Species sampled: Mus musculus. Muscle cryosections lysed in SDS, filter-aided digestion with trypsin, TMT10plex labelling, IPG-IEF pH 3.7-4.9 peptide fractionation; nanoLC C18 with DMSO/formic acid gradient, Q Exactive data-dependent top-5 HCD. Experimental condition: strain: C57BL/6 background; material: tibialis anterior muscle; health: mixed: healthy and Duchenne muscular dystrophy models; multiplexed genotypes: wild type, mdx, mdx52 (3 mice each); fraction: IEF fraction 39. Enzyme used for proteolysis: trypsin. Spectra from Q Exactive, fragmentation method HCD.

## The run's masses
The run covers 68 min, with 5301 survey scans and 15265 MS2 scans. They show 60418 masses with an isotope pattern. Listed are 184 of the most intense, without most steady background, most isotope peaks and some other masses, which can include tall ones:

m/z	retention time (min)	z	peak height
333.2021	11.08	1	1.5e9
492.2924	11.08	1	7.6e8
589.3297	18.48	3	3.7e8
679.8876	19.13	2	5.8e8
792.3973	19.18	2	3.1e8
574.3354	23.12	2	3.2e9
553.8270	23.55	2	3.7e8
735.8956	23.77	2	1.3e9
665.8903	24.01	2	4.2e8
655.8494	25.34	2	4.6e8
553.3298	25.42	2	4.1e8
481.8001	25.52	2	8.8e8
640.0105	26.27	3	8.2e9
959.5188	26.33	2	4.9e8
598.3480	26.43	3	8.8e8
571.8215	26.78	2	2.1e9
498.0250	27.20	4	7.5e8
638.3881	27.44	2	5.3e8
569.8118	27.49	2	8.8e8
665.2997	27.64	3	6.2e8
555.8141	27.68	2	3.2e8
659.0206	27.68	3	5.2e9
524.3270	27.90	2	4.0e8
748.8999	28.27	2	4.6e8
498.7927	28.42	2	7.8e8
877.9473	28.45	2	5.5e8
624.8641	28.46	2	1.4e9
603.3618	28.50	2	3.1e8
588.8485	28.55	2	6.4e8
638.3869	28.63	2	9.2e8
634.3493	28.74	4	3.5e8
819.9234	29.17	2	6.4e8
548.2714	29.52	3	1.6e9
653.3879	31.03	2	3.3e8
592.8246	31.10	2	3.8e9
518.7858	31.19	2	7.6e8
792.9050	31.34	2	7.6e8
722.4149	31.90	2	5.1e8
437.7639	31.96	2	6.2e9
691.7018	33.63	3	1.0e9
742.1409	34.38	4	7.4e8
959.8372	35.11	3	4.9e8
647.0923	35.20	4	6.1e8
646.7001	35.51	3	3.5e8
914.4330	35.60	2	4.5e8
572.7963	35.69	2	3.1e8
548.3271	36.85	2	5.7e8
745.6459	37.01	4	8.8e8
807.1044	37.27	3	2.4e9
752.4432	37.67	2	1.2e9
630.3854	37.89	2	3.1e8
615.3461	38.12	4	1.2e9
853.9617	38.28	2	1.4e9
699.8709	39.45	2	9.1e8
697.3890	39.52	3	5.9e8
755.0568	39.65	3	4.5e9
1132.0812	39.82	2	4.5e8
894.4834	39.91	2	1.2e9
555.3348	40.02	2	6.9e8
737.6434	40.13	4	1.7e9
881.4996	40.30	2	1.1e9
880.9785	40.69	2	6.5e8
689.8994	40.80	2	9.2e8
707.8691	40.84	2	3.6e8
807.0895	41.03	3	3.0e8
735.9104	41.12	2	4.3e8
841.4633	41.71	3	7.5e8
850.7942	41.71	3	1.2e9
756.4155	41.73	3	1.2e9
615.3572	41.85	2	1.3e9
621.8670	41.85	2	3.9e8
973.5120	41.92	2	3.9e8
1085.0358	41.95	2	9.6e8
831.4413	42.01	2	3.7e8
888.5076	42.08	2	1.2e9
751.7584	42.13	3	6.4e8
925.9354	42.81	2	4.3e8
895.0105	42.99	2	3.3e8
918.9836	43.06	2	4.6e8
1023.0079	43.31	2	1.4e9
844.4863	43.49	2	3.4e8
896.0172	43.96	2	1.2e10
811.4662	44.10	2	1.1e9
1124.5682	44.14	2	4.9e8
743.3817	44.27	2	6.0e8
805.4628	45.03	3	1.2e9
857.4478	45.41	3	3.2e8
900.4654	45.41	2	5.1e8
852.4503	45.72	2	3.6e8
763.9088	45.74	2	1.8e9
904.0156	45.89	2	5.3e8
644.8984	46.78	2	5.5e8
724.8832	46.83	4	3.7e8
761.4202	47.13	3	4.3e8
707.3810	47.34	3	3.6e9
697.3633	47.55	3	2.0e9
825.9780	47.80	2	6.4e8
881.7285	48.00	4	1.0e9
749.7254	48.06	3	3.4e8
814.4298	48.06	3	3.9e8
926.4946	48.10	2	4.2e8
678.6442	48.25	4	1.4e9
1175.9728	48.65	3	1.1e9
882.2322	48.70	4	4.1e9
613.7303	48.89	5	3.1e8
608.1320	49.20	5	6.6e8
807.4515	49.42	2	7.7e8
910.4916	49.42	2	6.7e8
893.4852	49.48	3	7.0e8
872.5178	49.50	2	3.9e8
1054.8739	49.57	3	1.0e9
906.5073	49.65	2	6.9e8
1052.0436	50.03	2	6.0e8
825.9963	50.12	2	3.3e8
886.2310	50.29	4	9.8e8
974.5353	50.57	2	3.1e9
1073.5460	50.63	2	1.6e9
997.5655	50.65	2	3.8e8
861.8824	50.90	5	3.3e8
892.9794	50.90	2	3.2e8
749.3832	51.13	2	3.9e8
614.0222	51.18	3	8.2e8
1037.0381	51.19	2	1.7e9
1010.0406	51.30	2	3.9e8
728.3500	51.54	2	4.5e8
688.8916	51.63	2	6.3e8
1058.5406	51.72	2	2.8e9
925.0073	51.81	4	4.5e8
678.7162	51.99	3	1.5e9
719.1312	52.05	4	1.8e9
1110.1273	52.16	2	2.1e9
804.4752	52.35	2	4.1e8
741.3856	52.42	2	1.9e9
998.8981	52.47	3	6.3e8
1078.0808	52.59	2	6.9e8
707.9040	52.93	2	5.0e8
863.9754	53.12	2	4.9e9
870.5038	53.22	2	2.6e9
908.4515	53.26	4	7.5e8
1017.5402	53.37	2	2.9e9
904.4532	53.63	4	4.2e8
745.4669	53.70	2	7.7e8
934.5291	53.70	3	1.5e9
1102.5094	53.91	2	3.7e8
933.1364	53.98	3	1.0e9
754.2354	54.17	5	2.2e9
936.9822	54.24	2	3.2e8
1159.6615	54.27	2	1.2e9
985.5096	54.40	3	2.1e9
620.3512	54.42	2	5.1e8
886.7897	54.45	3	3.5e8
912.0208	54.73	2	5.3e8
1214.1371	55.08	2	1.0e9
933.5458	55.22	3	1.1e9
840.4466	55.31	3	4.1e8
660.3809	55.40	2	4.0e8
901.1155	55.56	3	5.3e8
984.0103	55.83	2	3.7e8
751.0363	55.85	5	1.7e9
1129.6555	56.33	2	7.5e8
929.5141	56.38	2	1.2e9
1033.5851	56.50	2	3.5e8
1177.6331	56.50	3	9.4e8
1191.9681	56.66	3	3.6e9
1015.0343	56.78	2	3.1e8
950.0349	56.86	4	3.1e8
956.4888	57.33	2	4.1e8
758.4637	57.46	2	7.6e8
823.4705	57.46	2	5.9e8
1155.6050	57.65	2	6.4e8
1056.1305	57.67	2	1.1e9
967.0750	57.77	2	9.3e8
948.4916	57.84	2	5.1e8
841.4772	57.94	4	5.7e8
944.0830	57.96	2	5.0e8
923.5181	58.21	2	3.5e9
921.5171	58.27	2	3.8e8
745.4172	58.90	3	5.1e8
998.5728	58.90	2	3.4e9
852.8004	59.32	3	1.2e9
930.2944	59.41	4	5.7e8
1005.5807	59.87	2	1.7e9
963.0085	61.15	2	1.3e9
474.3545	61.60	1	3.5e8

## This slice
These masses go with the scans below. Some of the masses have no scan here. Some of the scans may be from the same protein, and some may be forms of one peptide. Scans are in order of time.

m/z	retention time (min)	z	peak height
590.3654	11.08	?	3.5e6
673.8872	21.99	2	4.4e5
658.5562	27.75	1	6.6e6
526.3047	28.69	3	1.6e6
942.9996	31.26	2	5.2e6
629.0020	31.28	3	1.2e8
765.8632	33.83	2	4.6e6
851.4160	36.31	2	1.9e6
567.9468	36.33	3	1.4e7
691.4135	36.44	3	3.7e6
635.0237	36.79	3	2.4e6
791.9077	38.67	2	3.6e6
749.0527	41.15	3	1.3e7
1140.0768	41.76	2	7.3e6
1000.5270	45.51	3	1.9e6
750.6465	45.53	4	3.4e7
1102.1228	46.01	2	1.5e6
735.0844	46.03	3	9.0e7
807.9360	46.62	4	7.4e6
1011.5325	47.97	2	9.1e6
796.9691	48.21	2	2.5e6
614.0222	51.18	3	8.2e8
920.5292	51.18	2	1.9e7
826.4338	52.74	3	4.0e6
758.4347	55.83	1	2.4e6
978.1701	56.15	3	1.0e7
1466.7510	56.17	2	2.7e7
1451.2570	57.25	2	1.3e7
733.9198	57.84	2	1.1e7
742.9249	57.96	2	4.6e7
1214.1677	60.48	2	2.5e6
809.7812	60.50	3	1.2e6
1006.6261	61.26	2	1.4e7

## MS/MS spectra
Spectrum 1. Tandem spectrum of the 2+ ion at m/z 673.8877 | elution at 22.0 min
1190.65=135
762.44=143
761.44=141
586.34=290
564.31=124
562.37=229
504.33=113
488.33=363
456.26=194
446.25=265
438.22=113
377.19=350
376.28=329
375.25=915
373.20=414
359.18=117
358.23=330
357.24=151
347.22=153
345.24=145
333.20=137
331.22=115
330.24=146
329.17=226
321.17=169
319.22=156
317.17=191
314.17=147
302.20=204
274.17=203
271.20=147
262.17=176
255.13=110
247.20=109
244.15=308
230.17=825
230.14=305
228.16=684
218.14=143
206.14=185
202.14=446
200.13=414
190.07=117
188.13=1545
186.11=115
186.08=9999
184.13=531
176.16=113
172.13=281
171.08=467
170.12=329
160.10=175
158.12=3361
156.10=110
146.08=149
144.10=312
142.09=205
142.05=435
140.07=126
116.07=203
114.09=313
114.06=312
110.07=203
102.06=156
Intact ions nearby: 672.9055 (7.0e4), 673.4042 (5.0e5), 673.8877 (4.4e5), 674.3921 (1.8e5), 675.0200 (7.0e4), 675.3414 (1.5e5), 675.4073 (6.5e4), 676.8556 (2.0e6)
Fragment annotation: y1 +K[+229.1629] 376.28, y2 +Q 504.33, y4 +EQ 761.44, b1 +[+229.1629]-Q 358.23, b3 +ID 586.34, a1 330.24, immonium E 102.06, cleaved tag 230.17
Putative peptide: [+229.1629]-QIDEQQK[+229.1629] (probable)
Protein: Serine/threonine-protein kinase tousled-like 2 (Tlk2, O55047)

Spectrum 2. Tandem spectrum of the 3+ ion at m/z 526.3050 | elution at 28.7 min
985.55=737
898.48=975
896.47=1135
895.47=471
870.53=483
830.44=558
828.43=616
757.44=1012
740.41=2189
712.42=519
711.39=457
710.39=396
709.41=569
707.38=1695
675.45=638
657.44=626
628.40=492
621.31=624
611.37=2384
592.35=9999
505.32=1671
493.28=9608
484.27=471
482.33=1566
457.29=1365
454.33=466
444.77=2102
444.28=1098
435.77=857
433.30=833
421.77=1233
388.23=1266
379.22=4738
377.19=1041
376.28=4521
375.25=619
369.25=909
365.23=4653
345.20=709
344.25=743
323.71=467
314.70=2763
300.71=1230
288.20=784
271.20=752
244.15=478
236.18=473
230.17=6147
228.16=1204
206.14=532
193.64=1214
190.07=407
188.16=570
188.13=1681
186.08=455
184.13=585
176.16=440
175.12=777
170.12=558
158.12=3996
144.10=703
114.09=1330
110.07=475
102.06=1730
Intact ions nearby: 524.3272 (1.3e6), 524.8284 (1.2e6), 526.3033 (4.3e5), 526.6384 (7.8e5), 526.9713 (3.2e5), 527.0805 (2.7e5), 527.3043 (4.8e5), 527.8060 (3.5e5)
Fragment annotation: y1 +K[+229.1629] 376.28, y2 +E 505.32, y3 +S 592.35, y4 +N[+0.9840] 707.38, b1^2 +[+229.1629]-R 193.64, b3 +LE 628.40, b3^2 314.70, b4 +E 757.44, b4^2 379.22, b5 +L 870.53, b5^2 435.77, b6 +N[+0.9840] 985.55, b6^2 493.28, y2-H2O^2 244.15, b2-NH3 482.33, b3-NH3 611.37, b4-NH3 740.41, b6-H2O^2 484.27, immonium E 102.06, cleaved tag 230.17
Putative peptide: [+229.1629]-RLEELN[+0.9840]SEK[+229.1629] (confident)
Protein: Glycogen debranching enzyme (Agl, F8VPN4)

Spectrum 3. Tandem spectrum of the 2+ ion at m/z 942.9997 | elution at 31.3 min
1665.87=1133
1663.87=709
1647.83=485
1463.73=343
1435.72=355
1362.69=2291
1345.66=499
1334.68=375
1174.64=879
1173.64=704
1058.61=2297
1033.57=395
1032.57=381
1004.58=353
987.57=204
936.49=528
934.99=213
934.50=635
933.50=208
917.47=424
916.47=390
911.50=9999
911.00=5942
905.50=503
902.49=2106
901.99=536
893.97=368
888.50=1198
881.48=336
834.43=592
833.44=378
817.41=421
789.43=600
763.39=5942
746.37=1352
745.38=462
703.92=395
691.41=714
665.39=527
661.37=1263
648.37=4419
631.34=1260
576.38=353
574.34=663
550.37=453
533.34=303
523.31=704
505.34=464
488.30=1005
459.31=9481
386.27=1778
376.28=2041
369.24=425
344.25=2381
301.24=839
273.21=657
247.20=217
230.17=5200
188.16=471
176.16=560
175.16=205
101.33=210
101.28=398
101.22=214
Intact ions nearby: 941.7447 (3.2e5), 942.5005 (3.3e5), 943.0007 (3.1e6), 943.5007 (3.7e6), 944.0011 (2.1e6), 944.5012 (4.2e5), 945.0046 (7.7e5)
Fragment annotation: y1 +K[+229.1629] 376.28, y2 +M[+15.9949] 523.31, b1 +[+229.1629]-R 386.27, b2 +F 533.34, b3 +D 648.37, b4 +D 763.39, b5 +A 834.43, b6 +V 933.50, b7 +V 1032.57, b10 +QSD 1362.69, y2-CH4SO 459.31, y3-CH4SO 574.34, y4-CH4SO 661.37, y5-CH4SO 789.43, y6-CH4SO 888.50, y7-CH4SO 987.57, y8-CH4SO 1058.61, y9-CH4SO 1173.64, y11-CH4SO 1435.72, b3-NH3 631.34, b4-H2O 745.38, b4-NH3 746.37, b5-NH3 817.41, b6-NH3 916.47, b10-NH3 1345.66, a2 505.34, a6 905.50, a7 1004.58, a10 1334.68, p-CH4SO^2 911.00, cleaved tag 230.17, p-CH4SO^2 13C 911.50, b6-NH3 13C 917.47, b7 13C 1033.57, y9-CH4SO 13C 1174.64
Putative peptide: [+229.1629]-RFDDAVVQSDM[+15.9949]K[+229.1629] (confident)
Protein: Heat shock cognate 71 kDa protein (Hspa8, P63017)

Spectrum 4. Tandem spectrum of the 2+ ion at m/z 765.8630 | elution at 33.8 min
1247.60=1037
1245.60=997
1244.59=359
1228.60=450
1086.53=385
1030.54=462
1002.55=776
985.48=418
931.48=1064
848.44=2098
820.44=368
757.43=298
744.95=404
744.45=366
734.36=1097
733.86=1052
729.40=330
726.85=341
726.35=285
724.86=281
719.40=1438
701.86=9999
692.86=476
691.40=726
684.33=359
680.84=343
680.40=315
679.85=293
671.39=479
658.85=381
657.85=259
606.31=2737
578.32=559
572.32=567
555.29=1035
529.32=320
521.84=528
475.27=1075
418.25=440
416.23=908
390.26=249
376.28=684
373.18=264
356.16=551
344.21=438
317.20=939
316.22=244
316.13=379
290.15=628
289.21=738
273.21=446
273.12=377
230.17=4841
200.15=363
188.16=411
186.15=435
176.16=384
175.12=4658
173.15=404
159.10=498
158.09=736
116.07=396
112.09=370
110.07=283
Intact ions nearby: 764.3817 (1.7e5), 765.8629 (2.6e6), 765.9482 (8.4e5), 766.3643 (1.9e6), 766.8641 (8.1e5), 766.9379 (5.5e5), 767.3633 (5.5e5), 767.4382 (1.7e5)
Fragment annotation: y1 +R 175.12, y2 +D 290.15, b1 +[+229.1629]-S 317.20, b2 +T 418.25, b3 +G 475.27, b4 +M 606.31, b5 +I 719.40, b6 +E 848.44, y1-NH3 158.09, y2-NH3 273.12, y3-CH4SO 373.18, b7-CH4SO 931.48, b8-CH4SO 1030.54, a1 289.21, a2 390.26, a4 578.32, a5 691.40, a6 820.44, p-CH4SO^2 733.86, immonium R-NH3 112.09, cleaved tag 230.17, p-CH4SO^2 13C 734.36
Putative peptide: [+229.1629]-STGMIEM[+15.9949]VM[+15.9949]DR (confident)
Protein: Myomesin 2 (Myom2, Q14BI5)

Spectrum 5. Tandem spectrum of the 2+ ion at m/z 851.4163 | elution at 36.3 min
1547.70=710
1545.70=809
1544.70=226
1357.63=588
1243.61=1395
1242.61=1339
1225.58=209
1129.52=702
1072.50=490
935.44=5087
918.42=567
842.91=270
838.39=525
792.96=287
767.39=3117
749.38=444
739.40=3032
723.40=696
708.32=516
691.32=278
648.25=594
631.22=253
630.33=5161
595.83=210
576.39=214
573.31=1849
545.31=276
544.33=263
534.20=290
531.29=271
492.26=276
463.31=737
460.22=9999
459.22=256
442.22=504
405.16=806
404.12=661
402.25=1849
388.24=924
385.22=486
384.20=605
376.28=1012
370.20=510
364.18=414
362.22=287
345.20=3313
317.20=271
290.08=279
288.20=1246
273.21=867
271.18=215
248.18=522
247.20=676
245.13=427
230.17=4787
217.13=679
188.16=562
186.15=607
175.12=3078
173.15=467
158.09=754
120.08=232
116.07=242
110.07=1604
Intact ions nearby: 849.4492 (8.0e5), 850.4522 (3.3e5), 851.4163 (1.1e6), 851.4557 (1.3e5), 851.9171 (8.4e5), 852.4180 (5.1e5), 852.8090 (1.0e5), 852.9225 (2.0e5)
Fragment annotation: y1 +R 175.12, y2 +L 288.20, y3 +N 402.25, y4 +E 531.29, y5 +C[+57.0215] 691.32, y6 +F 838.39, y7 +P 935.44, y8 +H 1072.50, y9 +G 1129.52, y10 +L 1242.61, y11 +D 1357.63, b1 +[+229.1629]-N[+0.9840] 345.20, b2 +D 460.22, b3 +L 573.31, b4 +G 630.33, b5 +H 767.39, y1-NH3 158.09, y2-NH3 271.18, y3-NH3 385.22, y7-NH3 918.42, y7-H2O^2 459.22, y10-NH3 1225.58, b2-H2O 442.22, b5-H2O 749.38, a1 317.20, a3 545.31, a5 739.40, PF-CO internal 217.13, PF internal 245.13, C[+57.0215]E internal 290.08, C[+57.0215]EN internal 404.12, PFC[+57.0215] internal 405.16, PFC[+57.0215]E internal 534.20, PFC[+57.0215]EN internal 648.25, immonium H 110.07, immonium F 120.08, cleaved tag 230.17, y10 13C 1243.61
Putative peptide: [+229.1629]-N[+0.9840]DLGHPFC[+57.0215]ENLR (confident)
Protein: Glycogen debranching enzyme (Agl, F8VPN4)

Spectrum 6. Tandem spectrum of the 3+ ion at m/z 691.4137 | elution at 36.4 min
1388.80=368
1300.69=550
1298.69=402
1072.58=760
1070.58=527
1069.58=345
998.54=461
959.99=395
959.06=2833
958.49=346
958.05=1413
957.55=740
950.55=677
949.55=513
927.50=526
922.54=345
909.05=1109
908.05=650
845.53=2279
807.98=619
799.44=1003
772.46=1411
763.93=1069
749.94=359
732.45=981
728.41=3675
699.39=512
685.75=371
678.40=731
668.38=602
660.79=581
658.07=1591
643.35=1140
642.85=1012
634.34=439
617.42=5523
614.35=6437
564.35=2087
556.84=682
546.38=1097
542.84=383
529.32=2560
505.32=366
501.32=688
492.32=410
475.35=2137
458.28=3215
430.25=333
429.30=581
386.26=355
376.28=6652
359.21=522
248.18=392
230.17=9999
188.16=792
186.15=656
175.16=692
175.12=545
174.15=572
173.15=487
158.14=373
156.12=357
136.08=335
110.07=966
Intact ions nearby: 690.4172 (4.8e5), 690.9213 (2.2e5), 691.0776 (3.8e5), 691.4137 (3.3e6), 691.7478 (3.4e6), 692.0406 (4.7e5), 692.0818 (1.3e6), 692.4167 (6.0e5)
Fragment annotation: y1 +K[+229.1629] 376.28, y2 +V 475.35, y3 +A 546.38, y4 +A 617.42, y5 +D 732.45, y6 +I 845.53, y10^2 772.46, y11^2 +A 807.98, b1 +[+229.1629]-K[+100.0160] 458.28, b2 +A 529.32, b4^2 +PK[+229.1629] 492.32, b5^2 +E 556.84, b6^2 +D 614.35, b8^2 +ID 728.41, b9^2 +A 763.93, b10^2 +A 799.44, a2 501.32, PK[+229.1629]ED internal 699.39, PK[+229.1629]EDID internal 927.50, cleaved tag 230.17
Putative peptide: [+229.1629]-K[+100.0160]APK[+229.1629]EDIDAAVK[+229.1629] (probable)
Protein: Bifunctional glutamate/proline--tRNA ligase (Eprs1, Q8CGC7)

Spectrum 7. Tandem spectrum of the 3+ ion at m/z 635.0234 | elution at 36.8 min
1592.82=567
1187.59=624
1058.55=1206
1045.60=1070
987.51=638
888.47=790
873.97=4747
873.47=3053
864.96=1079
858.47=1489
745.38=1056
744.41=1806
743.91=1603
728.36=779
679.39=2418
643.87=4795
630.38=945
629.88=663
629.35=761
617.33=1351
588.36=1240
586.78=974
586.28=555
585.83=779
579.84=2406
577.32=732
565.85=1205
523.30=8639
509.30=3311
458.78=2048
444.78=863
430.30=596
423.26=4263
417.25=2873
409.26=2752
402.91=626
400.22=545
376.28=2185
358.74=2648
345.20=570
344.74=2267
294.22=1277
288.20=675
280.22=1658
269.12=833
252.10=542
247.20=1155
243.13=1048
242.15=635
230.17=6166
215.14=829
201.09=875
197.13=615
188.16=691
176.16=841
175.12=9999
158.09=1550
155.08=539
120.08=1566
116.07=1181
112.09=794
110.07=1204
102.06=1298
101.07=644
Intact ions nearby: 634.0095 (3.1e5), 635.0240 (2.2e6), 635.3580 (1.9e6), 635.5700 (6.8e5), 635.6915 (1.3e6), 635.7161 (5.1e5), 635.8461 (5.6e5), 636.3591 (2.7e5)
Fragment annotation: y1 +R 175.12, y3 +LE 417.25, y5 +AE 617.33, y6 +Q 745.38, y7 +I 858.47, y8 +E 987.51, y9 +A 1058.55, y10 +E 1187.59, b1^2 +[+229.1629]-K[+229.1629] 294.22, b2^2 +E 358.74, b3^2 +E 423.26, b4^2 +A 458.78, b5 +E 1045.60, b5^2 523.30, b6^2 +I 579.84, b7^2 +Q 643.87, b8^2 +A 679.39, b9^2 +E 743.91, y1-NH3 158.09, y3-NH3 400.22, y6-NH3 728.36, p-NH3^3 629.35, EA internal 201.09, EI-CO internal 215.14, IQ internal 242.15, EI internal 243.13, immonium Q 101.07, immonium E 102.06, immonium R-NH3 112.09, cleaved tag 230.17, b9^2 13C 744.41
Putative peptide: [+229.1629]-K[+229.1629]EEAEIQAELER (confident)
Protein: Serine/threonine-protein kinase tousled-like 2 (Tlk2, O55047) (or a close relative)

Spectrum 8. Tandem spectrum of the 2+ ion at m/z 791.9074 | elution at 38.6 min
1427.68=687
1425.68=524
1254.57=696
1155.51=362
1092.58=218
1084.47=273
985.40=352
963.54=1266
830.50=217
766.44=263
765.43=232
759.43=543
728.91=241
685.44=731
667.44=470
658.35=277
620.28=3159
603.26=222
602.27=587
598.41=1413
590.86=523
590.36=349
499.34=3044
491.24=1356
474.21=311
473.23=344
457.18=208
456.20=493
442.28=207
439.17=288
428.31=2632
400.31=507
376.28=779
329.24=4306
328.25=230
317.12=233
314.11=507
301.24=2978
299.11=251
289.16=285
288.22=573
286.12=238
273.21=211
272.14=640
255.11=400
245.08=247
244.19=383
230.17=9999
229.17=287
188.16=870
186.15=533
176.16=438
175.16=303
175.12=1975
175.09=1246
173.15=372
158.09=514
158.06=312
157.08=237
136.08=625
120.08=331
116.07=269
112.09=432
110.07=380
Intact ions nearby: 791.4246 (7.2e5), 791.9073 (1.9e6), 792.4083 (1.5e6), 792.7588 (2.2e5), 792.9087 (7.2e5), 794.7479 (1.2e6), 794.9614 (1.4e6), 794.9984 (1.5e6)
Fragment annotation: y1 +R 175.12, y2 +N 289.16, y3 +W[+15.9949] 491.24, y4 +E 620.28, y7 +SYD 985.40, y8 +V 1084.47, y9 +A 1155.51, y10 +V 1254.57, b1 +[+229.1629]-V 329.24, b2 +V 428.31, b3 +A 499.34, b4 +V 598.41, b5 +S 685.44, b7 +YD 963.54, b8 +E 1092.58, y1-NH3 158.09, y2-NH3 272.14, y3-H2O 473.23, y3-NH3 474.21, y4-H2O 602.27, b5-H2O 667.44, b6-H2O 830.50, a1 301.24, a2 400.31, DE internal 245.08, W[+15.9949]N internal 317.12, immonium R-NH3 112.09, immonium Y 136.08, cleaved tag 230.17
Putative peptide: [+229.1629]-VVAVSYDEW[+15.9949]NR (probable)
Protein: Glycogen debranching enzyme (Agl, F8VPN4)

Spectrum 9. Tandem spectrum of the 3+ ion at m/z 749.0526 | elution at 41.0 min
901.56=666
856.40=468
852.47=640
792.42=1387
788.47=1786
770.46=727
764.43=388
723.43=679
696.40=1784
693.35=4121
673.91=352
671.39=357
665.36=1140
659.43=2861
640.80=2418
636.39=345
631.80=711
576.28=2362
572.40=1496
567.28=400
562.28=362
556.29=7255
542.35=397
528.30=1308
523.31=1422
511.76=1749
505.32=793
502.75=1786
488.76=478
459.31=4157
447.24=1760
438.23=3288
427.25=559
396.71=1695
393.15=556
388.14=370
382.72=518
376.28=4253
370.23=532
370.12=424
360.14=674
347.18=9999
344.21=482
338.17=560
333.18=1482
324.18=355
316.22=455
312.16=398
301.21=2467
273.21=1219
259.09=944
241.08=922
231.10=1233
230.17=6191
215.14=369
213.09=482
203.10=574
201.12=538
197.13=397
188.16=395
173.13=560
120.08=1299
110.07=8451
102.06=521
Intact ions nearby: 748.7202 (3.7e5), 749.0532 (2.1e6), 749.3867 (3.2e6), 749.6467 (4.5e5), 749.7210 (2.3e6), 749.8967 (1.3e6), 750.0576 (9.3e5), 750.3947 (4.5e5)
Fragment annotation: y1 +K[+229.1629] 376.28, y2 +M[+15.9949] 523.31, y3 +L 636.39, y4 +S 723.43, y5 +E 852.47, b1 +[+229.1629]-A 301.21, b2 +S[-18.0106] 370.23, b3 +G 427.25, b4 +E 556.29, b5 +H 693.35, b5^2 347.18, b6 +V 792.42, b6^2 396.71, b7^2 +T 447.24, b8^2 +E 511.76, b9^2 +E 576.28, b10^2 +E 640.80, y2-CH4SO 459.31, y3-CH4SO 572.40, y4-CH4SO 659.43, y5-CH4SO 788.47, y6-CH4SO 901.56, b5-H2O^2 338.17, b7-H2O^2 438.23, b8-H2O^2 502.75, b9-H2O^2 567.28, b10-H2O^2 631.80, a1 273.21, a4 528.30, a5 665.36, a6 764.43, VT-CO internal 173.13, VT internal 201.12, TE-CO internal 203.10, TE-H2O internal 213.09, TE internal 231.10, EE-H2O internal 241.08, EE internal 259.09, TEE internal 360.14, EEE-H2O internal 370.12, EEE internal 388.14, S[-18.0106]GEH internal 393.15, immonium E 102.06, immonium H 110.07, cleaved tag 230.17
Putative peptide: [+229.1629]-AS[-18.0106]GEHVTEEEIESLM[+15.9949]K[+229.1629] (probable)
Protein: Troponin C, skeletal muscle (Tnnc2, P20801)

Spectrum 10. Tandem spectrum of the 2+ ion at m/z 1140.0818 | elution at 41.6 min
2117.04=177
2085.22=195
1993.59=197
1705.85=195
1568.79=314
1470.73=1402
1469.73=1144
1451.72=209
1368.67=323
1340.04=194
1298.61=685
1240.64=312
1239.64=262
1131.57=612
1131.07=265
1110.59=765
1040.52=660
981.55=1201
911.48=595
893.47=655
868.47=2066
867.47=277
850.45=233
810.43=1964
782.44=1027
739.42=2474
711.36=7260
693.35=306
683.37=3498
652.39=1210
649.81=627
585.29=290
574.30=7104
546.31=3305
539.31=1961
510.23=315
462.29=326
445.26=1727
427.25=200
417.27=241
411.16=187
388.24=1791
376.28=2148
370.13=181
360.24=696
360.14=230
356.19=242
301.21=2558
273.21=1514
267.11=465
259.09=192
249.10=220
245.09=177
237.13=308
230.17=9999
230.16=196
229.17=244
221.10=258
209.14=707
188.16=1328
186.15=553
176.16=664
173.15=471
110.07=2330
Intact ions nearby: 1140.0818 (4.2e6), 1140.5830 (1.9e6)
Fragment annotation: y1 +K[+229.1629] 376.28, y2 +M[+31.9898] 539.31, y3 +L 652.39, y4 +S 739.42, y5 +E 868.47, y6 +I 981.55, y7 +E 1110.59, y8 +E 1239.64, y9 +E 1368.67, y10 +T 1469.73, y11 +V 1568.79, y12 +H 1705.85, b1 +[+229.1629]-A 301.21, b2 +S 388.24, b3 +G 445.26, b4 +E 574.30, b5 +H 711.36, b6 +V 810.43, b7 +T 911.48, b8 +E 1040.52, b9^2 +E 585.29, b10 +E 1298.61, b10^2 649.81, y5-H2O 850.45, y10-H2O 1451.72, b3-H2O 427.25, b5-H2O 693.35, b7-H2O 893.47, a1 273.21, a2 360.24, a3 417.27, a4 546.31, a5 683.37, a6 782.44, p-H2O^2 1131.07, p-NH3^2 1131.57, HV-CO internal 209.14, HV internal 237.13, EH-H2O internal 249.10, EE internal 259.09, EH internal 267.11, TEE internal 360.14, SGEH internal 411.16, immonium H 110.07, cleaved tag 230.17, y8 13C 1240.64, y10 13C 1470.73
Putative peptide: [+229.1629]-ASGEHVTEEEIESLM[+31.9898]K[+229.1629] (probable)
Protein: Troponin C, skeletal muscle (Tnnc2, P20801)

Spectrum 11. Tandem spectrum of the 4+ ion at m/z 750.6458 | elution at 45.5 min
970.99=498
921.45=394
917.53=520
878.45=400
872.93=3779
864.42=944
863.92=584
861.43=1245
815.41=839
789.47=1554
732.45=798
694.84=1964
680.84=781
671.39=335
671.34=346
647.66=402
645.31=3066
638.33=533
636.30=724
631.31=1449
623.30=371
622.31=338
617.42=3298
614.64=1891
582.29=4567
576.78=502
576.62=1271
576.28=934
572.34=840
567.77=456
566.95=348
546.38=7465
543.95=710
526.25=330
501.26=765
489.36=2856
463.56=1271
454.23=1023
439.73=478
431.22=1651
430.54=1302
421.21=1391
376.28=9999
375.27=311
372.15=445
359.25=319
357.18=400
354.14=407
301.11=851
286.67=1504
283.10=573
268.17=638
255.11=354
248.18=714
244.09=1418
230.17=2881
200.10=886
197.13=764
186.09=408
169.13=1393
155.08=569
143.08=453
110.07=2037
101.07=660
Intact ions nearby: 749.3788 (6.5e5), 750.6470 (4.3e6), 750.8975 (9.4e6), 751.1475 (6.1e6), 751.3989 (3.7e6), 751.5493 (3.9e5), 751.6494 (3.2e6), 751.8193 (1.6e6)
Fragment annotation: y1 +K[+229.1629] 376.28, y2 +L 489.36, y3 +G 546.38, y4 +A 617.42, y5 +D 732.45, y6 +G 789.47, y8 +GA 917.53, b3 +[+229.1629]-RAD 572.34, b3^2 286.67, b6 +SSD 861.43, b6^2 431.22, b7^2 +W[+3.9949] 526.25, b8^2 +T 576.78, b9^2 +H 645.31, b9^3 430.54, b10^2 +V 694.84, b10^3 463.56, b11^3 +L 501.26, b12^2 +Q 815.41, b12^3 543.95, b13^2 +D 872.93, b13^3 582.29, b14^2 +P 921.45, b14^3 614.64, b15^2 +V 970.99, b15^3 647.66, b16^3 +A 671.34, y1-NH3 359.25, b8-H2O^2 567.77, b9-H2O^2 636.30, b13-H2O^2 863.92, b13-NH3^2 864.42, AA internal 143.08, PV-CO internal 169.13, GAG internal 186.09, PV internal 197.13, AAG internal 200.10, QD internal 244.09, PVA internal 268.17, GAGD internal 301.11, LQD internal 357.18, LQDP internal 454.23, immonium Q 101.07, immonium H 110.07, cleaved tag 230.17
Putative peptide: [+229.1629]-RADSSDW[+3.9949]THVLQDPVAAGAGDAGLK[+229.1629] (probable)
Protein: Junctional sarcoplasmic reticulum protein 1 (Jsrp1, Q3MI48)

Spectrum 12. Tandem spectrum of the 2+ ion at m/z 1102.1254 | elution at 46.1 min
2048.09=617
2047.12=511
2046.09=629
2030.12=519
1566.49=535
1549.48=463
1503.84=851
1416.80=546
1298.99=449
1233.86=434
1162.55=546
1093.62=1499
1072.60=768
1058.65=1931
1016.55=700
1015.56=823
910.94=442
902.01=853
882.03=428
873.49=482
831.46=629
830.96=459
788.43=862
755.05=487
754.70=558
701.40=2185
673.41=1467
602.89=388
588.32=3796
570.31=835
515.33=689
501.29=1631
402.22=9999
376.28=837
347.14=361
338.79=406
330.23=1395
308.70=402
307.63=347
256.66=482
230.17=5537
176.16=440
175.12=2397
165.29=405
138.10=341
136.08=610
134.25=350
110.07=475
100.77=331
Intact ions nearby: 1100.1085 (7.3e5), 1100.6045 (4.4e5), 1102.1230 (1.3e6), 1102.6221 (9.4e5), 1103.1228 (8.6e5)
Fragment annotation: y1 +R 175.12, y4 +NLL 515.33, y7 +GK[+229.1629]E 1058.65, b2 +[+229.1629]-GD 402.22, b3 +V 501.29, b4 +S 588.32, b5 +I 701.40, b6 +S 788.43, b8 +VE 1016.55, b4-H2O 570.31, a5 673.41, p-NH3^2 1093.62, cleaved tag 230.17
Putative peptide: [+229.1629]-GDVSISVEEGK[+229.1629]ENLLR (confident)
Protein: Bifunctional glutamate/proline--tRNA ligase (Eprs1, Q8CGC7)

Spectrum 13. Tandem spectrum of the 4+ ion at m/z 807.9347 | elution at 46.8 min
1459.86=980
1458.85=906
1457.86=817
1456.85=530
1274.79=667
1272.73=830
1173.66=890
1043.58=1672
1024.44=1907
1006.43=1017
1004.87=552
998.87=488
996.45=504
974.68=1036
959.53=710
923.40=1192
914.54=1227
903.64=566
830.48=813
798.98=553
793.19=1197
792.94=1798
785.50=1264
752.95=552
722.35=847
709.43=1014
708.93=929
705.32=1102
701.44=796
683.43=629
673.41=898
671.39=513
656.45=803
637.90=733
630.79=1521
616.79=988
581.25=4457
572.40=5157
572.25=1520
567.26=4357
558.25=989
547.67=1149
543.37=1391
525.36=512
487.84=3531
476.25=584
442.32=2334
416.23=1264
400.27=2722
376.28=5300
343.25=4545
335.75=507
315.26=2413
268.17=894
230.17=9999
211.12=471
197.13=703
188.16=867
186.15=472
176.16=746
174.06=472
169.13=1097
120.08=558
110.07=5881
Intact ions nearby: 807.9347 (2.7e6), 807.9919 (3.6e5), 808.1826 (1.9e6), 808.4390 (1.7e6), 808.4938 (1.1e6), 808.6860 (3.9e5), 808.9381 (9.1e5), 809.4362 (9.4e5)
Fragment annotation: y1 +K[+229.1629] 376.28, y4 +GLK[+229.1629] 903.64, y5 +A 974.68, y5^2 487.84, y9 1274.79, y9^2 637.90, y10^2 +A 673.41, y11^2 +A 708.93, b2 +[+229.1629]-AD 416.23, b5 +SSD 705.32, b6 +W[+31.9898] 923.40, b7 +T 1024.44, b8^2 +H 581.25, b9^2 +V 630.79, b7-H2O 1006.43, b8-H2O^2 572.25, a7 996.45, PVA internal 268.17, immonium H 110.07, cleaved tag 230.17, y11^2 13C 709.43
Putative peptide: [+229.1629]-ADSSDW[+31.9898]THVLQDPVAAGAGDAGLK[+229.1629]K[+229.1629] (probable)
Protein: Junctional sarcoplasmic reticulum protein 1 (Jsrp1, Q3MI48)

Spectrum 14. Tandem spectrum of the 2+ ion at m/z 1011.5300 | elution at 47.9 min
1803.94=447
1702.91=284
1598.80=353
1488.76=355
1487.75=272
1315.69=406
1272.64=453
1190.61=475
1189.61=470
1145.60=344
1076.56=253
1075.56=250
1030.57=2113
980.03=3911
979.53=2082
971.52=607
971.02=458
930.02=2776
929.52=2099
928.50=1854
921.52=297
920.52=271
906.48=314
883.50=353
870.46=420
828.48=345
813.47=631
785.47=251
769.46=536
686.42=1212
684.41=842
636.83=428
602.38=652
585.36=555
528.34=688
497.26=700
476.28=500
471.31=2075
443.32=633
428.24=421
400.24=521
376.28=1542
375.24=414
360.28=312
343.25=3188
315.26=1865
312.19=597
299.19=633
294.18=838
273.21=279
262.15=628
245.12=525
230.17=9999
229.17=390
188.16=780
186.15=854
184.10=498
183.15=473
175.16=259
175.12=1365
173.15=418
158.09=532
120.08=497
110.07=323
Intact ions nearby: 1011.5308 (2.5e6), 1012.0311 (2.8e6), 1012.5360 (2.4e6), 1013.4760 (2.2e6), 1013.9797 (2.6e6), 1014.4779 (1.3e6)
Fragment annotation: y1 +R 175.12, y2 +S 262.15, y3 +I 375.24, y4 +T 476.28, y6 +PL 686.42, b1 +[+229.1629]-L 343.25, b2 +Q 471.31, b3 +G 528.34, b4 +G 585.36, b5 +K[+100.0160] 813.47, b6 +D 928.50, b7 +F 1075.56, b8 +N 1189.61, y1-NH3 158.09, y2-NH3 245.12, y7-CH4SO 769.46, y8-CH4SO 883.50, y9-CH4SO 1030.57, y9-H2O 1076.56, y10-CH4SO 1145.60, y13-CH4SO 1487.75, b9-CH4SO 1272.64, a1 315.26, a2 443.32, a5 785.47, p-CH4SO^2 979.53, PLT-H2O internal 294.18, PLT internal 312.19, immonium F 120.08, cleaved tag 230.17, p-CH4SO^2 13C 980.03, b8 13C 1190.61, y13-CH4SO 13C 1488.76
Putative peptide: [+229.1629]-LQGGK[+100.0160]DFNM[+15.9949]PLTISR (probable)
Protein: LIM domain-binding protein 3 (Ldb3, Q9JKS4)

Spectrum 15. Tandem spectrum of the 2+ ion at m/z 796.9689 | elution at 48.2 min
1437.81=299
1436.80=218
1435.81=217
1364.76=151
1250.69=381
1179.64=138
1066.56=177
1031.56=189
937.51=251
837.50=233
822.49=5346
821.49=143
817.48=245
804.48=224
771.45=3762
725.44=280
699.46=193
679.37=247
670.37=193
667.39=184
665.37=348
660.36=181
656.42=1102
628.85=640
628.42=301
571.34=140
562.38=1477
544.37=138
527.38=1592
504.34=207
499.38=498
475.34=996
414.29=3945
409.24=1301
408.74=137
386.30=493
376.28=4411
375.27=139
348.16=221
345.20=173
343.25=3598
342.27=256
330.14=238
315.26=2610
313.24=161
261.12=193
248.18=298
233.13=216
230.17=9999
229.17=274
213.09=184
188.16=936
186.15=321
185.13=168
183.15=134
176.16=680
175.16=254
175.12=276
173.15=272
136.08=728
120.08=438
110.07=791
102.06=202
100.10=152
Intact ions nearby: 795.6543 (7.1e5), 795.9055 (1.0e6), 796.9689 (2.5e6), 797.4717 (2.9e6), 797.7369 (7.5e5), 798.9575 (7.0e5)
Fragment annotation: y1 +K[+229.1629] 376.28, y2 +V 475.34, y3 +S 562.38, y4 +Y 725.44, y5 +P 822.49, y6 +D 937.51, y7 +E 1066.56, y8 +I 1179.64, y9 +A 1250.69, b1 +[+229.1629]-I 343.25, b2 +A 414.29, b3 +I 527.38, b4 +E 656.42, b5 +D 771.45, b7 +PY 1031.56, y3-H2O 544.37, y5-H2O 804.48, a1 315.26, a2 386.30, a3 499.38, a4 628.42, AI internal 185.13, DP internal 213.09, PY-CO internal 233.13, PY internal 261.12, PYS-H2O internal 330.14, PYS internal 348.16, immonium E 102.06, immonium Y 136.08, cleaved tag 230.17
Putative peptide: [+229.1629]-IAIEDPYSVK[+229.1629] (confident)
Protein: Terminal uridylyltransferase 7 (Tut7, Q5BLK4)

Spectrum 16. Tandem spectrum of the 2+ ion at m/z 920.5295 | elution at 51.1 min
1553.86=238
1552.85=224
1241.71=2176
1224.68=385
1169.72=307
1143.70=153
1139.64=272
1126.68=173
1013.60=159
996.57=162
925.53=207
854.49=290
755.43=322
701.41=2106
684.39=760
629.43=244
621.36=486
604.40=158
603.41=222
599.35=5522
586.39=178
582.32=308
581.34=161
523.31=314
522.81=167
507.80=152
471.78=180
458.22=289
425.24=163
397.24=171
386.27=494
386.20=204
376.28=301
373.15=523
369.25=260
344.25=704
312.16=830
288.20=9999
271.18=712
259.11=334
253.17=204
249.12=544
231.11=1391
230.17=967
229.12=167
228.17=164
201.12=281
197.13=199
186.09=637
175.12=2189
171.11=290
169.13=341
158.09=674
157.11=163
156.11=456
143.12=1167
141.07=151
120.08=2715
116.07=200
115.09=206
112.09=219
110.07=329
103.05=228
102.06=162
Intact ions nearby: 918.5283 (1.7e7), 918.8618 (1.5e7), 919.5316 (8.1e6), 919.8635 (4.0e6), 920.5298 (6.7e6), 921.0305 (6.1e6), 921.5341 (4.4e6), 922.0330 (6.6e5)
Fragment annotation: y1 +R 175.12, y2 +L 288.20, y5 +PVD 599.35, y11 1139.64, b1 +[+229.1629]-R 386.27, b3 +IS 586.39, b4 +D 701.41, b7^2 +AVA 471.78, b8 +A 1013.60, b9 +L 1126.68, b10 +D 1241.71, b10^2 621.36, b13 +PVD 1552.85, y1-H2O 157.11, y1-NH3 158.09, y2-NH3 271.18, y3-NH3 386.20, y5-H2O 581.34, y5-NH3 582.32, b4-NH3 684.39, b5-NH3 755.43, b6-NH3 854.49, b7-NH3 925.53, b8-NH3 996.57, b10-NH3 1224.68, AV-CO internal 143.12, PV-CO internal 169.13, AV internal 171.11, PV internal 197.13, IS internal 201.12, LD internal 229.12, DPV internal 312.16, LDPV internal 425.24, immonium R-NH3 112.09, cleaved tag 230.17, b13 13C 1553.86
Putative peptide: [+229.1629]-RISDAVAALDPVDLR (confident)
Protein: Myomesin 2 (Myom2, Q14BI5)

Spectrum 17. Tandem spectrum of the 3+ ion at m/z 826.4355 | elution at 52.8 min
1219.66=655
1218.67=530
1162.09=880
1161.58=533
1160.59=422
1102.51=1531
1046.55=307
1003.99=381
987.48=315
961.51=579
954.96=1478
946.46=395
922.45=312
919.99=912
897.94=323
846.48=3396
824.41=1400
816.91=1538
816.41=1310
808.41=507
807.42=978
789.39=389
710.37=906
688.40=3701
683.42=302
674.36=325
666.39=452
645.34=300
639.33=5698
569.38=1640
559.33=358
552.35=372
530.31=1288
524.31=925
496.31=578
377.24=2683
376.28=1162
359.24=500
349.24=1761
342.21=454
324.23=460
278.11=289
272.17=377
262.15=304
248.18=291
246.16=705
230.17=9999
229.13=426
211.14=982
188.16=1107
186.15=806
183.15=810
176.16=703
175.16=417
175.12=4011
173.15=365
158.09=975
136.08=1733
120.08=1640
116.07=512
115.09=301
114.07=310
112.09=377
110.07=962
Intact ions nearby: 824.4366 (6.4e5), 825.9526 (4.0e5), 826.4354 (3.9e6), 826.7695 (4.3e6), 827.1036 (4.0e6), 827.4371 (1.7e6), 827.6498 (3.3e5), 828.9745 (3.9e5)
Fragment annotation: y1 +R 175.12, y2 +A 246.16, y3 +L 359.24, y5 +PL 569.38, y6 +N 683.42, y6^2 342.21, y7 +Y 846.48, y8 +D 961.51, y10^2 +GK[+229.1629] 688.40, y14^2 919.99, b1 +[+229.1629]-F 377.24, b2 +F 524.31, b3 +D 639.33, b4 +A 710.37, b5 +N 824.41, b6 +Y 987.48, b7 +D 1102.51, b10^2 +GK[+229.1629]D 816.41, b11^2 +Y 897.94, b12^2 +N 954.96, y1-NH3 158.09, y2-NH3 229.13, y5-NH3 552.35, y6-NH3 666.39, b12-NH3^2 946.46, a1 349.24, a2 496.31, PL-CO internal 183.15, PL internal 211.14, NY internal 278.11, PLL internal 324.23, DGK[+229.1629] internal 530.31, DGK[+229.1629]D internal 645.34, immonium R-NH3 112.09, immonium F 120.08, immonium Y 136.08, cleaved tag 230.17, b10^2 13C 816.91
Putative peptide: [+229.1629]-FFDANYDGK[+229.1629]DYNPLLAR (confident)
Protein: Microtubule-associated protein RP/EB family member 3 (Mapre3, Q6PER3)

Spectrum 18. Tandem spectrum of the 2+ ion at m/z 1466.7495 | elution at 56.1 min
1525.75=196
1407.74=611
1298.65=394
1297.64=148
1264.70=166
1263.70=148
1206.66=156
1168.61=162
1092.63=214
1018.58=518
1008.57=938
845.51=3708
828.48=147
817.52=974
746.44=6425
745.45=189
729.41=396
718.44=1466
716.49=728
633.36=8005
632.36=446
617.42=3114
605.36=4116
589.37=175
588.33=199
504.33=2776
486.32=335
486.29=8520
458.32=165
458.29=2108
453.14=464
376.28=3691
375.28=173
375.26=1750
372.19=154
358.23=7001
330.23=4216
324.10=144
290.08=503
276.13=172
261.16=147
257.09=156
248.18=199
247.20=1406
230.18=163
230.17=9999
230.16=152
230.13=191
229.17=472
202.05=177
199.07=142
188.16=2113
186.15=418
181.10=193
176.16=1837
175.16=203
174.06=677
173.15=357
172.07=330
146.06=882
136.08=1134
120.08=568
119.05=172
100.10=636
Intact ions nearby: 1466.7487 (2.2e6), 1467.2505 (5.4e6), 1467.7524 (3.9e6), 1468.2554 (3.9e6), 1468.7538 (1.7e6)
Fragment annotation: y1 +K[+229.1629] 376.28, y2 +Q 504.33, y3 +L 617.42, y4 +V 716.49, y7 +GW[+31.9898]T 1092.63, y8 +N 1206.66, y9 +G 1263.70, y11 +GS 1407.74, b1 +[+229.1629]-Q 358.23, b2 +Q 486.29, b3 +F 633.36, b4 +L 746.44, b5 +V 845.51, b6 +Y 1008.57, b7 +C[+57.0215] 1168.61, b8 +E 1297.64, b10 +ID 1525.75, y2-H2O 486.32, y6-NH3 1018.58, b4-NH3 729.41, b5-NH3 828.48, a1 330.23, a2 458.29, a3 605.36, a4 718.44, a5 817.52, GN internal 172.07, FL internal 261.16, QF internal 276.13, C[+57.0215]E internal 290.08, YC[+57.0215] internal 324.10, YC[+57.0215]E internal 453.14, immonium F 120.08, immonium Y 136.08, cleaved tag 230.17, y9 13C 1264.70
Putative peptide: [+229.1629]-QQFLVYC[+57.0215]EIDGSGNGW[+31.9898]TVLQK[+229.1629] (probable)
Protein: Fibrinogen gamma chain (Fgg, Q8VCM7)

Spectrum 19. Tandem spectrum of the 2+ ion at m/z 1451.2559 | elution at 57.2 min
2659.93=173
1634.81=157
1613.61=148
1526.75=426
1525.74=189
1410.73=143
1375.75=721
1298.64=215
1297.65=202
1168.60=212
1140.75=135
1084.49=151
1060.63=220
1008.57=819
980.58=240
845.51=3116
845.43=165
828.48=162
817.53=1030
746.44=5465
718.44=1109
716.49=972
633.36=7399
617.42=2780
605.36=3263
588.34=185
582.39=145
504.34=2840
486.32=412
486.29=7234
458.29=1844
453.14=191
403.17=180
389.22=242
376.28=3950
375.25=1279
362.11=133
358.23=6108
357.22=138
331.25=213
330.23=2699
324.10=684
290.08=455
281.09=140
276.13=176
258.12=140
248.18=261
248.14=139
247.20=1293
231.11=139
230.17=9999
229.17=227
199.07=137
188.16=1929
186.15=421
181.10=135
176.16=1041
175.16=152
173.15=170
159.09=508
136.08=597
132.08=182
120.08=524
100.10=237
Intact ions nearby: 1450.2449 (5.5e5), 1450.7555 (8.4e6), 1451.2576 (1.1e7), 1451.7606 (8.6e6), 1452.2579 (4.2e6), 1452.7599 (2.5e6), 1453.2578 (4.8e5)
Fragment annotation: y1 +K[+229.1629] 376.28, y2 +Q 504.34, y3 +L 617.42, y4 +V 716.49, y5 +T 817.53, y7 +GW 1060.63, y11 1375.75, b1 +[+229.1629]-Q 358.23, b2 +Q 486.29, b3 +F 633.36, b4 +L 746.44, b5 +V 845.51, b6 +Y 1008.57, b7 +C[+57.0215] 1168.60, b8 +E 1297.65, b9 +I 1410.73, b10 +D 1525.74, y2-H2O 486.32, b5-NH3 828.48, a1 330.23, a2 458.29, a3 605.36, a4 718.44, a6 980.58, QF-CO internal 248.14, QF internal 276.13, C[+57.0215]E internal 290.08, YC[+57.0215] internal 324.10, QFL internal 389.22, C[+57.0215]EI internal 403.17, immonium F 120.08, immonium Y 136.08, immonium W 159.09, cleaved tag 230.17, b10 13C 1526.75
Putative peptide: [+229.1629]-QQFLVYC[+57.0215]EIDGSGNGWTVLQK[+229.1629] at M+1 (confident)
Protein: Fibrinogen gamma chain (Fgg, Q8VCM7)

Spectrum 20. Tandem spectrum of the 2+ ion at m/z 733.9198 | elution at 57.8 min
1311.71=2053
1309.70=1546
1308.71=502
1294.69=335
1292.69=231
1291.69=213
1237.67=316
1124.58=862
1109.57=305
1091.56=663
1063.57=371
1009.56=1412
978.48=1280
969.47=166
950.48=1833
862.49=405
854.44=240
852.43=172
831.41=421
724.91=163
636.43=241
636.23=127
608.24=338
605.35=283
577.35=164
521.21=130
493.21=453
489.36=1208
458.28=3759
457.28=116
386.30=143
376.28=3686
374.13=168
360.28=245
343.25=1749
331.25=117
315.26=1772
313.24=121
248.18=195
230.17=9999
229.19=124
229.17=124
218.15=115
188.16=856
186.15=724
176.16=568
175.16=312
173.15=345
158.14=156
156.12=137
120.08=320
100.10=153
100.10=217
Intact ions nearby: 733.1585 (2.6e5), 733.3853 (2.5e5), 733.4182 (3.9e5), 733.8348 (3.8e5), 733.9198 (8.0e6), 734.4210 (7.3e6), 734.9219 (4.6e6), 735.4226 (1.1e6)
Fragment annotation: y1 +K[+229.1629] 376.28, y2 +L 489.36, y3 +F 636.43, y5 +D[-18.0106]E 862.49, y6 +F 1009.56, y7 +D 1124.58, b1 +[+229.1629]-I 343.25, b2 +D 458.28, b3 +F 605.35, b5 +D[-18.0106]E 831.41, b6 +F 978.48, b7 +L 1091.56, a1 315.26, a3 577.35, a6 950.48, a7 1063.57, p-H2O^2 724.91, FD[-18.0106]E internal 374.13, FD[-18.0106]EF internal 521.21, immonium F 120.08, cleaved tag 230.17
Putative peptide: [+229.1629]-IDFD[-18.0106]EFLK[+229.1629] (likely) or [+229.1629]-IDFDE[-18.0106]FLK[+229.1629] (unlikely)
Too few site-determining ions to place the modification firmly.
Protein: Troponin C, skeletal muscle (Tnnc2, P20801)

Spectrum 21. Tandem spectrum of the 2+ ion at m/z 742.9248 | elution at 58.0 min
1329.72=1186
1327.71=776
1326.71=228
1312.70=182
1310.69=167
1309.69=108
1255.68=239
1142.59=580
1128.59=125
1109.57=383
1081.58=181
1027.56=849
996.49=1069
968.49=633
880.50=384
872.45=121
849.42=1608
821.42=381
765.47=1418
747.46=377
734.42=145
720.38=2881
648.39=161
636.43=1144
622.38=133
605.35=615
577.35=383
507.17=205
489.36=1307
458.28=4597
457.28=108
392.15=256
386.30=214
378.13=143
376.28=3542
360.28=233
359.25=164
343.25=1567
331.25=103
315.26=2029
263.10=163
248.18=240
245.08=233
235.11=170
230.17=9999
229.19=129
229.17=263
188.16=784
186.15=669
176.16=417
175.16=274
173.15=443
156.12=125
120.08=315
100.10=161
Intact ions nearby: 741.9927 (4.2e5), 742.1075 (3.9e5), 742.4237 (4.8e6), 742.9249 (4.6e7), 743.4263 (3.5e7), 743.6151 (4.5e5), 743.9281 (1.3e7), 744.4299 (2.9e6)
Fragment annotation: y1 +K[+229.1629] 376.28, y2 +L 489.36, y3 +F 636.43, y4 +E 765.47, y5 +D 880.50, y6 +F 1027.56, y7 +D 1142.59, b1 +[+229.1629]-I 343.25, b2 +D 458.28, b3 +F 605.35, b4 +D 720.38, b5 +E 849.42, b6 +F 996.49, b7 +L 1109.57, y1-NH3 359.25, y4-H2O 747.46, a1 315.26, a3 577.35, a5 821.42, a6 968.49, a7 1081.58, DF-CO internal 235.11, DE internal 245.08, DF internal 263.10, DFD internal 378.13, FDE internal 392.15, DFDE internal 507.17, immonium F 120.08, cleaved tag 230.17
Putative peptide: [+229.1629]-IDFDEFLK[+229.1629] (confident)
Protein: Troponin C, skeletal muscle (Tnnc2, P20801)

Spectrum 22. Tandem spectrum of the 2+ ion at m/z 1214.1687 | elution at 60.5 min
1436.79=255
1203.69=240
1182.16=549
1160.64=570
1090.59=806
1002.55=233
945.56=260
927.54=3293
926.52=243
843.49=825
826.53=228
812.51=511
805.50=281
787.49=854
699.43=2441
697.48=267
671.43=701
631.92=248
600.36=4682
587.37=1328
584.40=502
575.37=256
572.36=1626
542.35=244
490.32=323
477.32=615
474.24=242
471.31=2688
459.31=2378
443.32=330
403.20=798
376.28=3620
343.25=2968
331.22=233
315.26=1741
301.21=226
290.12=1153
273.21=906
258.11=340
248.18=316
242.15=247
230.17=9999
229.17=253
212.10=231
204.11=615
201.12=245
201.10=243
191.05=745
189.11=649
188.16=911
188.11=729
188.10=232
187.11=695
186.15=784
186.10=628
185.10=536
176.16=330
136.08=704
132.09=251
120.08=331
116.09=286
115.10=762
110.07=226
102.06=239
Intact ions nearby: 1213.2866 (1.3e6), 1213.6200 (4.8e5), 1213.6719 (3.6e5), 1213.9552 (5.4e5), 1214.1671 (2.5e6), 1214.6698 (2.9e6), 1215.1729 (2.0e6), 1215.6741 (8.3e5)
Fragment annotation: y1 +K[+229.1629] 376.28, b1 +[+229.1629]-L 343.25, b2 +Q 471.31, b3 +E 600.36, b4 +V 699.43, b5 +L 812.51, b6 +D 927.54, b7 +Y 1090.59, b8 +L 1203.69, y2-CH4SO 459.31, y3-CH4SO 587.37, y5-CH4SO 787.49, y7-CH4SO 945.56, y9-CH4SO 1160.64, y11-CH4SO 1436.79, a1 315.26, a2 443.32, a3 572.36, a4 671.43, p-CH4SO^2 1182.16, SL internal 201.12, LQ internal 242.15, QE internal 258.11, immonium Y 136.08, cleaved tag 230.17
Putative peptide: [+229.1629]-LQEVLDYLTNSASLQM[+15.9949]K[+229.1629] (confident)
Protein: NEDD8-activating enzyme E1 catalytic subunit (Uba3, Q8C878)

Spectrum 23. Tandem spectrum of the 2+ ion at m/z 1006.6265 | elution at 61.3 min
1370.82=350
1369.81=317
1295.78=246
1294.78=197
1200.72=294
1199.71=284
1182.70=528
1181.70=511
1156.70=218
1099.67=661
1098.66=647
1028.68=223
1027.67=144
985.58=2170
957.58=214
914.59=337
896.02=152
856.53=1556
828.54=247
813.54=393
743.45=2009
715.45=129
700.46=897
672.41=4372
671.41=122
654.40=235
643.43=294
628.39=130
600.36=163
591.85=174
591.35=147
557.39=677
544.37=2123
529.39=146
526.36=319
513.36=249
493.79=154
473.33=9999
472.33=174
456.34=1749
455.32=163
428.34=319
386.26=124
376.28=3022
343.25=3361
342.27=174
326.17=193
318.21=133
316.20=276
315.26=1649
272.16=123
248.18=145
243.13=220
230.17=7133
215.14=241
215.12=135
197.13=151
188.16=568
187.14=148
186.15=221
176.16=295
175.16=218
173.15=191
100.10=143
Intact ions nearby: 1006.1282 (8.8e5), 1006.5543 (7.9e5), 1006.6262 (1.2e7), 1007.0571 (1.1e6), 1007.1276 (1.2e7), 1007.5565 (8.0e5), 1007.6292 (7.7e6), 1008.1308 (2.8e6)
Fragment annotation: y1 +K[+229.1629] 376.28, y2 +P 473.33, y3 +A 544.37, y4 +V 643.43, y5 +G 700.46, y6 +L 813.54, y7 +T 914.59, y8 +L 1027.67, b1 +[+229.1629]-L 343.25, b2 +L 456.34, b3 +T 557.39, b4 +D 672.41, b5 +A 743.45, b6 +L 856.53, b7 +E 985.58, b8 +L 1098.66, b9 +T 1199.71, b11 +LG 1369.81, y2-H2O 455.32, y3-H2O 526.36, b4-H2O 654.40, b9-H2O 1181.70, b10-H2O 1294.78, a1 315.26, a2 428.34, a3 529.39, a5 715.45, a6 828.54, a7 957.58, LT-CO internal 187.14, LT-H2O internal 197.13, LT internal 215.14, LE internal 243.13, TLG internal 272.16, cleaved tag 230.17, b8 13C 1099.67, b9-H2O 13C 1182.70, b9 13C 1200.72, b10-H2O 13C 1295.78, b11 13C 1370.82
Putative peptide: [+229.1629]-LLTDALELTLGVAPK[+229.1629] (confident)
Protein: Chaperone Ric-8A (Ric8a, Q3TIR3)

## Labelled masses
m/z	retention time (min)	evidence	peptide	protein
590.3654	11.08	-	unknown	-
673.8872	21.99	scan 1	[+229.1629]-QIDEQQK[+229.1629]	Tlk2
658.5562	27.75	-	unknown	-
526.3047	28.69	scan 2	[+229.1629]-RLEELN[+0.9840]SEK[+229.1629]	Agl
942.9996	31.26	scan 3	[+229.1629]-RFDDAVVQSDM[+15.9949]K[+229.1629]	Hspa8
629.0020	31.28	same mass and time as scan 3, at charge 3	[+229.1629]-RFDDAVVQSDM[+15.9949]K[+229.1629]	Hspa8
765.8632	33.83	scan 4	[+229.1629]-STGMIEM[+15.9949]VM[+15.9949]DR	Myom2
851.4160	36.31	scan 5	[+229.1629]-N[+0.9840]DLGHPFC[+57.0215]ENLR	Agl
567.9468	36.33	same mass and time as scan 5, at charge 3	[+229.1629]-N[+0.9840]DLGHPFC[+57.0215]ENLR	Agl
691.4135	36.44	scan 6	[+229.1629]-K[+100.0160]APK[+229.1629]EDIDAAVK[+229.1629]	Eprs1
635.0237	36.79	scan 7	[+229.1629]-K[+229.1629]EEAEIQAELER	Tlk2 (or a close relative)
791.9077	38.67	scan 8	[+229.1629]-VVAVSYDEW[+15.9949]NR	Agl
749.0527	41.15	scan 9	[+229.1629]-AS[-18.0106]GEHVTEEEIESLM[+15.9949]K[+229.1629]	Tnnc2
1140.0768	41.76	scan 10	[+229.1629]-ASGEHVTEEEIESLM[+31.9898]K[+229.1629]	Tnnc2
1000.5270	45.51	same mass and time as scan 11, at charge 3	[+229.1629]-RADSSDW[+3.9949]THVLQDPVAAGAGDAGLK[+229.1629]	Jsrp1
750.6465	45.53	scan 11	[+229.1629]-RADSSDW[+3.9949]THVLQDPVAAGAGDAGLK[+229.1629]	Jsrp1
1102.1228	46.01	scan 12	[+229.1629]-GDVSISVEEGK[+229.1629]ENLLR	Eprs1
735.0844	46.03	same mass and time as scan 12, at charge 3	[+229.1629]-GDVSISVEEGK[+229.1629]ENLLR	Eprs1
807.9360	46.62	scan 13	[+229.1629]-ADSSDW[+31.9898]THVLQDPVAAGAGDAGLK[+229.1629]K[+229.1629]	Jsrp1
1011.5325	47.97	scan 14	[+229.1629]-LQGGK[+100.0160]DFNM[+15.9949]PLTISR	Ldb3
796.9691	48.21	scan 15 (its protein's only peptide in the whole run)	[+229.1629]-IAIEDPYSVK[+229.1629]	Tut7 (rests on one peptide)
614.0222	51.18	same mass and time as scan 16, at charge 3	[+229.1629]-RISDAVAALDPVDLR	Myom2
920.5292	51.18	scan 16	[+229.1629]-RISDAVAALDPVDLR	Myom2
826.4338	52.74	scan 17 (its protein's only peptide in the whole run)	[+229.1629]-FFDANYDGK[+229.1629]DYNPLLAR	Mapre3 (rests on one peptide)
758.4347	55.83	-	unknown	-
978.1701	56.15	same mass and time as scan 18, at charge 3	[+229.1629]-QQFLVYC[+57.0215]EIDGSGNGW[+31.9898]TVLQK[+229.1629]	Fgg
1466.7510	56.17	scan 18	[+229.1629]-QQFLVYC[+57.0215]EIDGSGNGW[+31.9898]TVLQK[+229.1629]	Fgg
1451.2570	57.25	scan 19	[+229.1629]-QQFLVYC[+57.0215]EIDGSGNGWTVLQK[+229.1629] at M+1	Fgg
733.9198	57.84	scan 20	[+229.1629]-IDFD[-18.0106]EFLK[+229.1629] (site uncertain)	Tnnc2
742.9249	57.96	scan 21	[+229.1629]-IDFDEFLK[+229.1629]	Tnnc2
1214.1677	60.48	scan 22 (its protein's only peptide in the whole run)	[+229.1629]-LQEVLDYLTNSASLQM[+15.9949]K[+229.1629]	Uba3 (rests on one peptide)
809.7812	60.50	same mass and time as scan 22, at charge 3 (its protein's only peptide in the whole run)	[+229.1629]-LQEVLDYLTNSASLQM[+15.9949]K[+229.1629]	Uba3 (rests on one peptide)
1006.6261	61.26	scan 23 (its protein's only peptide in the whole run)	[+229.1629]-LLTDALELTLGVAPK[+229.1629]	Ric8a (rests on one peptide)

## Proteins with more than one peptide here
- Scans 1 and 7: 2 peptides of Serine/threonine-protein kinase tousled-like 2 (Tlk2, O55047). These scans cover residues 216-222 and 364-375 of its 718 residues. 1 of the peptides could also come from a close relative.
- Scans 2, 5 and 8: 3 peptides of Glycogen debranching enzyme (Agl, F8VPN4). These scans cover residues 377-385, 950-961 and 1319-1329 of its 1532 residues.
- Scans 4 and 16: 2 peptides of Myomesin 2 (Myom2, Q14BI5). These scans cover residues 470-484 and 1069-1079 of its 1463 residues.
- Scans 6 and 12: 2 peptides of Bifunctional glutamate/proline--tRNA ligase (Eprs1, Q8CGC7). These scans cover residues 26-41 and 771-782 of its 1512 residues.
- Scans 9, 10, 20 and 21: 2 peptides of Troponin C, skeletal muscle (Tnnc2, P20801). These scans cover residues 122-137 and 147-154 of its 160 residues.
- Scans 11 and 13: 2 peptides of Junctional sarcoplasmic reticulum protein 1 (Jsrp1, Q3MI48). These scans cover residues 44-69 of its 332 residues.